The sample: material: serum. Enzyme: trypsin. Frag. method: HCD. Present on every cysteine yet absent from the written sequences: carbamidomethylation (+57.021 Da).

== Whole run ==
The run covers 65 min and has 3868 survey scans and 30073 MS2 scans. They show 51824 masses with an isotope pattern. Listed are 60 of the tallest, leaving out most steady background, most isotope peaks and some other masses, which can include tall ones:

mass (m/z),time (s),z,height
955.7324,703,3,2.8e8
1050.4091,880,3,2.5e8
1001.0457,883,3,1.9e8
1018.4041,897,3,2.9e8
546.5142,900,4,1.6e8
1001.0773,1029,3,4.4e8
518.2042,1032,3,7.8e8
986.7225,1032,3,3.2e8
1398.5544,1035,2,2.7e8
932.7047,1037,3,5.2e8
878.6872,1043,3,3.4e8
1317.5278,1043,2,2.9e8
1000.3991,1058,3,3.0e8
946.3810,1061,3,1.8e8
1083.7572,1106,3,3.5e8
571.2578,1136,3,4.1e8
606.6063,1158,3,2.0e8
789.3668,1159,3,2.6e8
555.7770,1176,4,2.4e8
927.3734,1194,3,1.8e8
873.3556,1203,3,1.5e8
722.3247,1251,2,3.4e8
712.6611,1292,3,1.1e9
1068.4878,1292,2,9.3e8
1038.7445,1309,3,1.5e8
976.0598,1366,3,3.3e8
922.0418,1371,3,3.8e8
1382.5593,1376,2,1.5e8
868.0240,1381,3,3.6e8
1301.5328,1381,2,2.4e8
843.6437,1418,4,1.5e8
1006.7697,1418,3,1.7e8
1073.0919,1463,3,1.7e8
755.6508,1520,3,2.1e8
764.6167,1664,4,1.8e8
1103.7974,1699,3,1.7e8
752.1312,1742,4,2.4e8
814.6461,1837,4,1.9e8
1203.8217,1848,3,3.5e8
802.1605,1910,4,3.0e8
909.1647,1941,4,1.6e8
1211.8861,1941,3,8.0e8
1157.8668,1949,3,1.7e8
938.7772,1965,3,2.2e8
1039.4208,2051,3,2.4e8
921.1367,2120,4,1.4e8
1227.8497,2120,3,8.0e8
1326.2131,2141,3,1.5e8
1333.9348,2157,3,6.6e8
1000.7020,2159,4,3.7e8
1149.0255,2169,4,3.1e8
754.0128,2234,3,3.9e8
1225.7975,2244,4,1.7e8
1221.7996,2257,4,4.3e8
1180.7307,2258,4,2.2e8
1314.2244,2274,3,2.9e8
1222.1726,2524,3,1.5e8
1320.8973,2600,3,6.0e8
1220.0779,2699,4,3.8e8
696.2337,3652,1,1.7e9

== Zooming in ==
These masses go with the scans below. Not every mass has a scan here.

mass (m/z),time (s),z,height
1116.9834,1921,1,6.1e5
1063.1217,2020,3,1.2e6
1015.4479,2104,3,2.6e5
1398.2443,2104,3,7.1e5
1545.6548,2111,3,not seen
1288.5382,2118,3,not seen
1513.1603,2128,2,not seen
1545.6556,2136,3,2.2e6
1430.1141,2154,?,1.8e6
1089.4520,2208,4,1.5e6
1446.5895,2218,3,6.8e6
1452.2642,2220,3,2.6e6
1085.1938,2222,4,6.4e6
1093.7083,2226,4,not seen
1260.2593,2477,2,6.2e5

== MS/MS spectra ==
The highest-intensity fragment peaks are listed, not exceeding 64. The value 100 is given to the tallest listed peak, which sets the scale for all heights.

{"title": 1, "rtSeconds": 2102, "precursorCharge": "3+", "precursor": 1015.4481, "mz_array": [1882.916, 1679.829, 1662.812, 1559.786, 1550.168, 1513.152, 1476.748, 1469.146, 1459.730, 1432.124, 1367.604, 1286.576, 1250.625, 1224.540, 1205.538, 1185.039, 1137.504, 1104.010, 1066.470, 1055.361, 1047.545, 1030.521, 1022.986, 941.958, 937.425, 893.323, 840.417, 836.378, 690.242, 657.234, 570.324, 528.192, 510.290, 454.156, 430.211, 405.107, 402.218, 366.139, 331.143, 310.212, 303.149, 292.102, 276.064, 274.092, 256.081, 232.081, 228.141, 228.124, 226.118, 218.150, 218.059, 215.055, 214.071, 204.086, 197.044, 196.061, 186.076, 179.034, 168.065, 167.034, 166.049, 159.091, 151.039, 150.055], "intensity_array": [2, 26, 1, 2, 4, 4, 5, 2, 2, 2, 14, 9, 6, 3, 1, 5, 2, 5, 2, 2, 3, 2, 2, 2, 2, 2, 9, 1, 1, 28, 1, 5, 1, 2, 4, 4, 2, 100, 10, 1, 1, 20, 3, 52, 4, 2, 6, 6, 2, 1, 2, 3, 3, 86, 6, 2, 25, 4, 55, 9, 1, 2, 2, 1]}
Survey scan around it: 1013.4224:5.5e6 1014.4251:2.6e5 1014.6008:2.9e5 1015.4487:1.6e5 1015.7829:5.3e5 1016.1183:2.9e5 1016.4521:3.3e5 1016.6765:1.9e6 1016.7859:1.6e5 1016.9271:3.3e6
Proposed sequence: CGLVPVLAENYNK carrying about 1566 Da of N-glycan of unsettled composition, taking the precursor as the M+2 isotope peak, probability 0.90
Explained peaks: 168.065 ox HexNAc-2H2O; 186.076 ox HexNAc-H2O; 204.086 ox HexNAc; 218.059 b2+; 303.149 a3+; 310.212 LVP internal; 331.143 b3+; 366.139 ox HexHexNAc; 402.218 a4+; 430.211 b4+; 510.290 PVLAE internal; 528.192 ox Hex2HexNAc; 840.417 Y1++; 941.958 Y2++; 1022.986 Y3++; 1030.521 y9-NH3+; 1047.545 y9+; 1104.010 Y4++; 1185.039 Y5++; 1476.748 Y0+; 1679.829 Y1+; 1882.916 Y2+

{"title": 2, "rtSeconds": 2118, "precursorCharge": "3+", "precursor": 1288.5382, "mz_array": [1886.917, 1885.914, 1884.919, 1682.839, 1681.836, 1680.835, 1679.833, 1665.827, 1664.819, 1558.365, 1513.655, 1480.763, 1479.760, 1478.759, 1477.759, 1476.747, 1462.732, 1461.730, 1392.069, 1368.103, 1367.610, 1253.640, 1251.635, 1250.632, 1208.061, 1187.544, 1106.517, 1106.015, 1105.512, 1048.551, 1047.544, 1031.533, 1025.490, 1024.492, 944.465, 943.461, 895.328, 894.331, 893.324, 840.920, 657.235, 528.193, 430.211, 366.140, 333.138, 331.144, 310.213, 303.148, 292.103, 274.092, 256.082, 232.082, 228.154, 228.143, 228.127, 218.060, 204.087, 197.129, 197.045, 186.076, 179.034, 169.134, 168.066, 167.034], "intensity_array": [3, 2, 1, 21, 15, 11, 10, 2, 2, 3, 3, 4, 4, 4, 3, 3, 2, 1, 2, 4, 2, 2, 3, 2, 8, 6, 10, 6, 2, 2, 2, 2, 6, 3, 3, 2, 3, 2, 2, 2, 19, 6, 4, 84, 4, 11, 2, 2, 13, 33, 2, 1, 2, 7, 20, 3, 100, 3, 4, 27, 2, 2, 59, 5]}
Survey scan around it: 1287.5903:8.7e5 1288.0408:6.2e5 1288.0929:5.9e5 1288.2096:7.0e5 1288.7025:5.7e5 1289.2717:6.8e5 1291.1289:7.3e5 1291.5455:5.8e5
Proposed sequence: CGLVPVLAENYNK with an N-glycan of about 2385 Da, composition not settled, taking the precursor as the M+2 isotope peak, probability 0.90
Explained peaks: 168.066 ox HexNAc-2H2O; 169.134 VP-CO internal; 186.076 ox HexNAc-H2O; 197.129 VP internal; 204.087 ox HexNAc; 218.060 b2+; 303.148 a3+; 310.213 LVP internal; 331.144 b3+; 366.140 ox HexHexNAc; 430.211 b4+; 528.193 ox Hex2HexNAc; 1047.544 y9+; 1048.551 y9+ M+1; 1476.747 Y0+; 1477.759 Y0+ M+1; 1478.759 Y0+ M+2; 1479.760 Y0+ M+3; 1679.833 Y1+; 1680.835 Y1+ M+1; 1681.836 Y1+ M+2; 1682.839 Y1+ M+3

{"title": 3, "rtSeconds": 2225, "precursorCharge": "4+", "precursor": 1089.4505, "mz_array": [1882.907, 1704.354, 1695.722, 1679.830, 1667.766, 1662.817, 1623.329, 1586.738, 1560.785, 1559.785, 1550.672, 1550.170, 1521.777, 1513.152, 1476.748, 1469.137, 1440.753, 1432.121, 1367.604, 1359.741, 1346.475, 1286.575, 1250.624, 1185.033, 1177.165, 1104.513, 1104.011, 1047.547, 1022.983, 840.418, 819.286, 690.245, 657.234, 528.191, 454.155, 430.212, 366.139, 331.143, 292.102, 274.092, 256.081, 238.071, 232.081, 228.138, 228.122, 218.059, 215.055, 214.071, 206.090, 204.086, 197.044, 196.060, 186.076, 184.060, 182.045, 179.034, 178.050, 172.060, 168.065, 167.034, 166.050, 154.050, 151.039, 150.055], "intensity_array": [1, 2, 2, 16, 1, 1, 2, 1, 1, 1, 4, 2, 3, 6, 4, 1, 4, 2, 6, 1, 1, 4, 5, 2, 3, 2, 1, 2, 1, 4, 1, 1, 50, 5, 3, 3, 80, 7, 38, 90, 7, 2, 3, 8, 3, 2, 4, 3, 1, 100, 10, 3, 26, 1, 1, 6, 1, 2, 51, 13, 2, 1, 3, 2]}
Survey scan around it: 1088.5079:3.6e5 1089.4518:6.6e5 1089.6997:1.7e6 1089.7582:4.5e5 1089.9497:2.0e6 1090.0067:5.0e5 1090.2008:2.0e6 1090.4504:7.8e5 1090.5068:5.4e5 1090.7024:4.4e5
Proposed sequence: CGLVPVLAENYNK, glycosylated (about 2878 Da of glycan, composition uncertain), probability 0.90
Explained peaks: 168.065 ox HexNAc-2H2O; 186.076 ox HexNAc-H2O; 204.086 ox HexNAc; 218.059 b2+; 274.092 ox NeuAc-H2O; 292.102 ox NeuAc; 331.143 b3+; 366.139 ox HexHexNAc; 430.212 b4+; 528.191 ox Hex2HexNAc; 657.234 ox HexHexNAcNeuAc; 840.418 Y1++; 1022.983 Y3++; 1047.547 y9+; 1104.011 Y4++; 1104.513 Y4++ M+1; 1185.033 Y5++; 1476.748 Y0+; 1679.830 Y1+; 1882.907 Y2+

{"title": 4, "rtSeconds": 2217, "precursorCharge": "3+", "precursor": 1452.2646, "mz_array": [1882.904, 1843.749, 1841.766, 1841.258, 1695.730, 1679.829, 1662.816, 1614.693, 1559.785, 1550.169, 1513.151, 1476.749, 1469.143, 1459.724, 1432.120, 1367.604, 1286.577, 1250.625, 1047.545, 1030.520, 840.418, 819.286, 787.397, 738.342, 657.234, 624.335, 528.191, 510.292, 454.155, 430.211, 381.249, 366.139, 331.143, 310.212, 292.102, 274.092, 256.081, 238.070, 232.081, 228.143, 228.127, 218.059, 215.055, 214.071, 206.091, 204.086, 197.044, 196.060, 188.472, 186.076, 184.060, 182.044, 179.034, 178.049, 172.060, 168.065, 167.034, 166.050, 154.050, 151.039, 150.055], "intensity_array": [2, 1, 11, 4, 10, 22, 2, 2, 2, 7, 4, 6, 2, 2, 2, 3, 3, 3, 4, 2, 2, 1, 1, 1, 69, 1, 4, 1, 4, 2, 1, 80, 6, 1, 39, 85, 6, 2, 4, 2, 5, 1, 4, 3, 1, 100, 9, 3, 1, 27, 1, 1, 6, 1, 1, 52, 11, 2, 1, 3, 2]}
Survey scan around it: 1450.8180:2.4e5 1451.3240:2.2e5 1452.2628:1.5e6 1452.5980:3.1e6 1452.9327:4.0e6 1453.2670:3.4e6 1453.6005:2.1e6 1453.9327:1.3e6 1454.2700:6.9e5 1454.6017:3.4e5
Proposed sequence: CGLVPVLAENYNK plus an N-glycan near 2878 Da; its composition is open, probability 0.90
Explained peaks: 168.065 ox HexNAc-2H2O; 186.076 ox HexNAc-H2O; 204.086 ox HexNAc; 218.059 b2+; 274.092 ox NeuAc-H2O; 292.102 ox NeuAc; 310.212 LVP internal; 331.143 b3+; 366.139 ox HexHexNAc; 381.249 PVLA internal; 430.211 b4+; 510.292 PVLAE internal; 528.191 ox Hex2HexNAc; 624.335 PVLAEN internal; 657.234 ox HexHexNAcNeuAc; 738.342 y6+; 840.418 Y1++; 1030.520 y9-NH3+; 1047.545 y9+; 1476.749 Y0+; 1679.829 Y1+; 1882.904 Y2+

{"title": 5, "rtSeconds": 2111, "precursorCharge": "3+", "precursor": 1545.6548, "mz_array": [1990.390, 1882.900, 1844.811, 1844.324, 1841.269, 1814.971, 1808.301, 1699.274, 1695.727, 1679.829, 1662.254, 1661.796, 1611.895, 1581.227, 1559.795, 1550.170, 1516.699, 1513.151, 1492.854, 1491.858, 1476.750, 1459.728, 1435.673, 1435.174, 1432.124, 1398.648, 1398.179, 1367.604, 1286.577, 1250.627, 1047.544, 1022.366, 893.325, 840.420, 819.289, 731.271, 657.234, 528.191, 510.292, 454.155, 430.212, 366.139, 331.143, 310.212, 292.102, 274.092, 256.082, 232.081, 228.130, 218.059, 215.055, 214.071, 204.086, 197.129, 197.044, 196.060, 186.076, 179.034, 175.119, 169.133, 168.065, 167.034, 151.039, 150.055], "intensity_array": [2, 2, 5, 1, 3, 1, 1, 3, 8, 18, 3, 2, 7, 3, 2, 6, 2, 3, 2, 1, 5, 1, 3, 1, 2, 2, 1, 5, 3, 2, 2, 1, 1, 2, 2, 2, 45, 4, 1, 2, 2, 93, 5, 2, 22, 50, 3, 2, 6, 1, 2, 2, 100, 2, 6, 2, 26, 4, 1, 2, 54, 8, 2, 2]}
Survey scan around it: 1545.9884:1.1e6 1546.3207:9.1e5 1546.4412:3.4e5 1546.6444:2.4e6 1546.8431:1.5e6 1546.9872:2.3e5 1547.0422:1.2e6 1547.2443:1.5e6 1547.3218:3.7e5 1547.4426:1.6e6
Proposed sequence: CGLVPVLAENYNK carrying about 3156 Da of N-glycan of unsettled composition, taking the precursor as the M+2 isotope peak, probability 0.90
Explained peaks: 168.065 ox HexNAc-2H2O; 169.133 VP-CO internal; 186.076 ox HexNAc-H2O; 197.129 VP internal; 204.086 ox HexNAc; 218.059 b2+; 310.212 LVP internal; 331.143 b3+; 366.139 ox HexHexNAc; 430.212 b4+; 510.292 PVLAE internal; 528.191 ox Hex2HexNAc; 840.420 Y1++; 1047.544 y9+; 1476.750 Y0+; 1679.829 Y1+; 1882.900 Y2+

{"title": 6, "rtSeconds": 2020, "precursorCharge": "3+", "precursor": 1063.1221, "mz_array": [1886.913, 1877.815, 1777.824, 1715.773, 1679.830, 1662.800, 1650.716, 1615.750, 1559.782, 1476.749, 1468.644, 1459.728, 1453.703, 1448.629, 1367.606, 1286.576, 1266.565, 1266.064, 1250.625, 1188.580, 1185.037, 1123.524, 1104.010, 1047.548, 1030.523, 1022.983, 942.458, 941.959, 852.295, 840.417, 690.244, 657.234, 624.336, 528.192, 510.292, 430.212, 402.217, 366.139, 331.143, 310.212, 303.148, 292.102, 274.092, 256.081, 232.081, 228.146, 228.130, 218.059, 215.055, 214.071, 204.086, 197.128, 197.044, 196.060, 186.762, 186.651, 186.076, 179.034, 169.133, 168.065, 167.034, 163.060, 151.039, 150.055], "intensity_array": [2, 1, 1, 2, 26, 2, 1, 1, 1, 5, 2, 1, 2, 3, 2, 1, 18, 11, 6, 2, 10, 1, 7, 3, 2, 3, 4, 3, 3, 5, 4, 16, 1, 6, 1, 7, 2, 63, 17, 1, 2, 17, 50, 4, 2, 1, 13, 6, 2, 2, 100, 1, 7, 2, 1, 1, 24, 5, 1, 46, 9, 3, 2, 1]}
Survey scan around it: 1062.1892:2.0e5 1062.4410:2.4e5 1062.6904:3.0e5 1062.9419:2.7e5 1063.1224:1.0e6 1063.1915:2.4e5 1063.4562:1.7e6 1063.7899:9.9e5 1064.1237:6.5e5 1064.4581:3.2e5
Proposed sequence: CGLVPVLAENYN(HexNAc3Hex5NeuAc1)K, probability 0.90
Explained peaks: 168.065 ox HexNAc-2H2O; 169.133 VP-CO internal; 186.076 ox HexNAc-H2O; 197.128 VP internal; 204.086 ox HexNAc; 218.059 b2+; 274.092 ox NeuAc-H2O; 292.102 ox NeuAc; 303.148 a3+; 310.212 LVP internal; 331.143 b3+; 366.139 ox HexHexNAc; 402.217 a4+; 430.212 b4+; 510.292 PVLAE internal; 528.192 ox Hex2HexNAc; 624.336 PVLAEN internal; 657.234 ox HexHexNAcNeuAc; 840.417 Y1++; 941.959 Y2++; 942.458 Y2++ M+1; 1022.983 Y3++; 1030.523 y9-NH3+; 1047.548 y9+; 1104.010 Y4++; 1185.037 Y5++; 1476.749 Y0+; 1679.830 Y1+

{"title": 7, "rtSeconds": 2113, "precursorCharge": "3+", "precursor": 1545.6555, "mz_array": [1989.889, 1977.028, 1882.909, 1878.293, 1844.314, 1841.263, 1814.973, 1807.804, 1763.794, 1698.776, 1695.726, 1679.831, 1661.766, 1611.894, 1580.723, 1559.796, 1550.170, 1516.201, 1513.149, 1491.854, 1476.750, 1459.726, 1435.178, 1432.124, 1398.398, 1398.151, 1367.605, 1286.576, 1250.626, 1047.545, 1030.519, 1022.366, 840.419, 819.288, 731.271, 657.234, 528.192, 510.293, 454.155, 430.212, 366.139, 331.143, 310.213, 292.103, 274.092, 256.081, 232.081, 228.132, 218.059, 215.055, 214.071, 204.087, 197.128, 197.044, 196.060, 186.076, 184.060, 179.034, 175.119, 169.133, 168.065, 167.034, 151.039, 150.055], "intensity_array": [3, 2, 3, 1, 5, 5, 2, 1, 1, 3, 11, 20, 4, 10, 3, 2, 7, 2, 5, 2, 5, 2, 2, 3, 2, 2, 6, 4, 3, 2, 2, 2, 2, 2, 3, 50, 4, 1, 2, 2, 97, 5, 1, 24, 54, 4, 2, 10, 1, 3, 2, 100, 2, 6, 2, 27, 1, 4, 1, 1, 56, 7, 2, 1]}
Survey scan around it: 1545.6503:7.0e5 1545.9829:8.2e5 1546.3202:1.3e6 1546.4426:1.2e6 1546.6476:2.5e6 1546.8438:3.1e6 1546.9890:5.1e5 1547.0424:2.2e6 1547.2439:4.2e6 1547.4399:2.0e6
Proposed sequence: CGLVPVLAENYNK plus an N-glycan near 3156 Da; its composition is open, taking the precursor as the M+2 isotope peak, probability 0.90
Explained peaks: 168.065 ox HexNAc-2H2O; 169.133 VP-CO internal; 186.076 ox HexNAc-H2O; 197.128 VP internal; 204.087 ox HexNAc; 218.059 b2+; 310.213 LVP internal; 331.143 b3+; 366.139 ox HexHexNAc; 430.212 b4+; 510.293 PVLAE internal; 528.192 ox Hex2HexNAc; 840.419 Y1++; 1030.519 y9-NH3+; 1047.545 y9+; 1476.750 Y0+; 1679.831 Y1+; 1882.909 Y2+

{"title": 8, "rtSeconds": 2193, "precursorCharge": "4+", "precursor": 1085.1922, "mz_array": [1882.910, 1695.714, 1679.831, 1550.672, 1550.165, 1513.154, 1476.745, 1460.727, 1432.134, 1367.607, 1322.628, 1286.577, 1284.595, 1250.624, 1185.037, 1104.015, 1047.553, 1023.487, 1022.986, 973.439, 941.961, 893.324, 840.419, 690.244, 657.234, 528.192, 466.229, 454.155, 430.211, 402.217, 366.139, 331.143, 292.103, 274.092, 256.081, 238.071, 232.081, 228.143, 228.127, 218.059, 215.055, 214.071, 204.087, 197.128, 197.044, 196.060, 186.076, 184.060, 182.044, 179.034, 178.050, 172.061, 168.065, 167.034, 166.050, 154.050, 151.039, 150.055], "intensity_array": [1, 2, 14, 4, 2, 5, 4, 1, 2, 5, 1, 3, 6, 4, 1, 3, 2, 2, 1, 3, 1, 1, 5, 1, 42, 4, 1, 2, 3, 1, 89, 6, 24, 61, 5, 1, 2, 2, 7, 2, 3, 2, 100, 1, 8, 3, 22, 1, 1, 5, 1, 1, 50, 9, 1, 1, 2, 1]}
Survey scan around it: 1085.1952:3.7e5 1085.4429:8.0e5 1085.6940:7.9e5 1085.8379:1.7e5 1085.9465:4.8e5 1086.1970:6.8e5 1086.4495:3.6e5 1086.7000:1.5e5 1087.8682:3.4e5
Proposed sequence: CGLVPVLAENYN(HexNAc5Hex6NeuAc3)K, probability 0.90
Explained peaks: 168.065 ox HexNAc-2H2O; 186.076 ox HexNAc-H2O; 197.128 VP internal; 204.087 ox HexNAc; 218.059 b2+; 274.092 ox NeuAc-H2O; 292.103 ox NeuAc; 331.143 b3+; 366.139 ox HexHexNAc; 402.217 a4+; 430.211 b4+; 528.192 ox Hex2HexNAc; 657.234 ox HexHexNAcNeuAc; 840.419 Y1++; 941.961 Y2++; 1022.986 Y3++; 1023.487 Y3++ M+1; 1047.553 y9+; 1104.015 Y4++; 1185.037 Y5++; 1476.745 Y0+; 1679.831 Y1+; 1882.910 Y2+

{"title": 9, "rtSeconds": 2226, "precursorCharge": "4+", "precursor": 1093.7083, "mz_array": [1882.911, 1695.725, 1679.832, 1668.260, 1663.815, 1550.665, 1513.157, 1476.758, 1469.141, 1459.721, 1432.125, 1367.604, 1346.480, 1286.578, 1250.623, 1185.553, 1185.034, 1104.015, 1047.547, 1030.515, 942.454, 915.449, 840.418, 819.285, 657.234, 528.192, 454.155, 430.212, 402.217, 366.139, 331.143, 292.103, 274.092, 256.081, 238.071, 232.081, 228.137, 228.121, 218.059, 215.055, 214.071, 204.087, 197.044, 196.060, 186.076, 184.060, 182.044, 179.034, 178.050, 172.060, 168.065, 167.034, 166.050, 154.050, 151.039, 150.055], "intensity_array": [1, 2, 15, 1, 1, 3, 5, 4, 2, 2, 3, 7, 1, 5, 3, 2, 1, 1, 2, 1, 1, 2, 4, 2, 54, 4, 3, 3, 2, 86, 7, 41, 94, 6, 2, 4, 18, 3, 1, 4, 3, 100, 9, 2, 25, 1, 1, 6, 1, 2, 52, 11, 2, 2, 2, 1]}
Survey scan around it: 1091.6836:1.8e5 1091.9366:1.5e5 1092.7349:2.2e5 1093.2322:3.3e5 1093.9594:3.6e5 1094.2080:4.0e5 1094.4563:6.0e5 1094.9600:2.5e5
Proposed sequence: CGLVPVLAENYNK with an N-glycan of about 2895 Da, composition not settled, probability 0.90
Explained peaks: 168.065 ox HexNAc-2H2O; 186.076 ox HexNAc-H2O; 204.087 ox HexNAc; 218.059 b2+; 274.092 ox NeuAc-H2O; 292.103 ox NeuAc; 331.143 b3+; 366.139 ox HexHexNAc; 402.217 a4+; 430.212 b4+; 528.192 ox Hex2HexNAc; 657.234 ox HexHexNAcNeuAc; 840.418 Y1++; 1030.515 y9-NH3+; 1047.547 y9+; 1104.015 Y4++; 1185.034 Y5++; 1476.758 Y0+; 1679.832 Y1+; 1882.911 Y2+

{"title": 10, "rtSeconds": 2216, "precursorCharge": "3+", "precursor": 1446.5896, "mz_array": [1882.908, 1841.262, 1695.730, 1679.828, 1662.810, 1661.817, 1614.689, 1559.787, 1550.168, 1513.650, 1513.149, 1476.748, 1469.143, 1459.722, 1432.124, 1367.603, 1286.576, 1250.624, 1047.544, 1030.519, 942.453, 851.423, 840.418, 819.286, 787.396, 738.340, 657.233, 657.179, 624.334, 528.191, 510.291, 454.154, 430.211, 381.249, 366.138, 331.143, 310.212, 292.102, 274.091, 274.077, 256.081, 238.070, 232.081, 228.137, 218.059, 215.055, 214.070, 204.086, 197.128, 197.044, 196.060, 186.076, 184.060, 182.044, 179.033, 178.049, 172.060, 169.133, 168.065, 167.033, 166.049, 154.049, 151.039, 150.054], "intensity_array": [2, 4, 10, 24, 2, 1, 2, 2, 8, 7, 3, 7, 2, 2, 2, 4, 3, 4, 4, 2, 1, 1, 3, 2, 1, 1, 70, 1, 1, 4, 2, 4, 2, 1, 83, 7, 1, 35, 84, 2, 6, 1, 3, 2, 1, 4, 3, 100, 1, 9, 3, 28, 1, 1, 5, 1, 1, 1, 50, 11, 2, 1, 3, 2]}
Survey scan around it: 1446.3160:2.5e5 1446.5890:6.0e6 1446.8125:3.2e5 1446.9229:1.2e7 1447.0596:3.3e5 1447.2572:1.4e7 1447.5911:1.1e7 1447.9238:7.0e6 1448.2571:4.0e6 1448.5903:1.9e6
Proposed sequence: CGLVPVLAENYN(HexNAc5Hex6NeuAc3)K, probability 0.90
Explained peaks: 168.065 ox HexNAc-2H2O; 169.133 VP-CO internal; 186.076 ox HexNAc-H2O; 197.128 VP internal; 204.086 ox HexNAc; 218.059 b2+; 274.091 ox NeuAc-H2O; 292.102 ox NeuAc; 310.212 LVP internal; 331.143 b3+; 366.138 ox HexHexNAc; 381.249 PVLA internal; 430.211 b4+; 510.291 PVLAE internal; 528.191 ox Hex2HexNAc; 624.334 PVLAEN internal; 657.233 ox HexHexNAcNeuAc; 738.340 y6+; 840.418 Y1++; 851.423 y7+; 1030.519 y9-NH3+; 1047.544 y9+; 1476.748 Y0+; 1679.828 Y1+; 1882.908 Y2+

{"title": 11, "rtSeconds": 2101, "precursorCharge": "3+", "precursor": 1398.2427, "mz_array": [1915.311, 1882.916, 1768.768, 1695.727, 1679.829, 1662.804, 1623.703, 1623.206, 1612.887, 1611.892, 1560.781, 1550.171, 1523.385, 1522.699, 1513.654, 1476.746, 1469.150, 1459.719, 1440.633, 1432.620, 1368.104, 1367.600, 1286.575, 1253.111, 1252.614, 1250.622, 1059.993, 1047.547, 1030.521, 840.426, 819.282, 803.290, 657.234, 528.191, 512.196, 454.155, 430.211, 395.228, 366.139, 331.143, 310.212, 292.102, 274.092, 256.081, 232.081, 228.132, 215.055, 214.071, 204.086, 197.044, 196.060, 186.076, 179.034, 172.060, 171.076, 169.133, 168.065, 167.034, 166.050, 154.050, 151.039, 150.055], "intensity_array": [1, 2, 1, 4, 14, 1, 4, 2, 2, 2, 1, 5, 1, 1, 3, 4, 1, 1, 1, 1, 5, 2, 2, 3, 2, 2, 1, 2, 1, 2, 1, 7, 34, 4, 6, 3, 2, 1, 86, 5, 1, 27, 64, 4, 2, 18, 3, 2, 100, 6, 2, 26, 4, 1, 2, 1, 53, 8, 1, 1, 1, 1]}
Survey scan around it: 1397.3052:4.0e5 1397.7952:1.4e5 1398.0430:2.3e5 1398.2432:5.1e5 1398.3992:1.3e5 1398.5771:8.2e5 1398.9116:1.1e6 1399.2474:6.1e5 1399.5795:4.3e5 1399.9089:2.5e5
Proposed sequence: not identified

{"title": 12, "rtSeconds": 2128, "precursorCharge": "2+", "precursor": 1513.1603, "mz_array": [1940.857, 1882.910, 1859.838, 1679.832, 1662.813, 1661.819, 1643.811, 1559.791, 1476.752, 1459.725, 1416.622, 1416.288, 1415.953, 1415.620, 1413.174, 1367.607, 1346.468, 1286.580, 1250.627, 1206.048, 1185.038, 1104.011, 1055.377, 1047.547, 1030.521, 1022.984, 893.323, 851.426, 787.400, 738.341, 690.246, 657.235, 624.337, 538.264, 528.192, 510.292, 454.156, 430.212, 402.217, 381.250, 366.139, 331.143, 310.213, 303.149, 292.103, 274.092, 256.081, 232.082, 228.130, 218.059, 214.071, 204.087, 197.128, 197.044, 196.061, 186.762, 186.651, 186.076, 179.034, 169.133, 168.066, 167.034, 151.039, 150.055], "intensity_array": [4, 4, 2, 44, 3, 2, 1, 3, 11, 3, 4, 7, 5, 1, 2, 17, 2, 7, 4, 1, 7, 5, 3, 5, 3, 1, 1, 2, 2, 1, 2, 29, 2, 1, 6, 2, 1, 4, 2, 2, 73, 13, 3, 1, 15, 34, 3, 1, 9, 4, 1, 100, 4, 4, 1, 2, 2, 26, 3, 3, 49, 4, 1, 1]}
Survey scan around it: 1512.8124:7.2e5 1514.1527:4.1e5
Proposed sequence: CGLVPVLAENYN(HexNAc3Hex4NeuAc1)K, probability 0.90
Explained peaks: 168.066 ox HexNAc-2H2O; 169.133 VP-CO internal; 186.076 ox HexNAc-H2O; 197.128 VP internal; 204.087 ox HexNAc; 218.059 b2+; 274.092 ox NeuAc-H2O; 292.103 ox NeuAc; 303.149 a3+; 310.213 LVP internal; 331.143 b3+; 366.139 ox HexHexNAc; 381.250 PVLA internal; 402.217 a4+; 430.212 b4+; 510.292 PVLAE internal; 528.192 ox Hex2HexNAc; 538.264 y4+; 624.337 PVLAEN internal; 657.235 ox HexHexNAcNeuAc; 738.341 y6+; 851.426 y7+; 1022.984 Y3++; 1030.521 y9-NH3+; 1047.547 y9+; 1104.011 Y4++; 1185.038 Y5++; 1476.752 Y0+; 1679.832 Y1+; 1882.910 Y2+

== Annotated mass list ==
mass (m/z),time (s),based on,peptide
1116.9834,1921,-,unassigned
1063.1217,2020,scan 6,CGLVPVLAENYN(HexNAc3Hex5NeuAc1)K
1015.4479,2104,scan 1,"CGLVPVLAENYNK carrying about 1566 Da of N-glycan of unsettled composition, taking the precursor as the M+2 isotope peak"
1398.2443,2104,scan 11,unassigned
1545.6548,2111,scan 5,"CGLVPVLAENYNK with an N-glycan of about 3156 Da, composition not settled, taking the precursor as the M+2 isotope peak"
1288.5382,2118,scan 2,"CGLVPVLAENYNK with an N-glycan of about 2385 Da, composition not settled, taking the precursor as the M+2 isotope peak"
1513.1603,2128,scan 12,CGLVPVLAENYN(HexNAc3Hex4NeuAc1)K
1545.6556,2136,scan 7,"CGLVPVLAENYNK carrying about 3156 Da of N-glycan of unsettled composition, taking the precursor as the M+2 isotope peak"
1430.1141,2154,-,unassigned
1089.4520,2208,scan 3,"CGLVPVLAENYNK with an N-glycan of about 2878 Da, composition not settled"
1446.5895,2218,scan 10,CGLVPVLAENYN(HexNAc5Hex6NeuAc3)K
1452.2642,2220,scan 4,CGLVPVLAENYNK carrying about 2878 Da of N-glycan of unsettled composition
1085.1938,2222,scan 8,CGLVPVLAENYN(HexNAc5Hex6NeuAc3)K
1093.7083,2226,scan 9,"CGLVPVLAENYNK, glycosylated (about 2895 Da of glycan, composition uncertain)"
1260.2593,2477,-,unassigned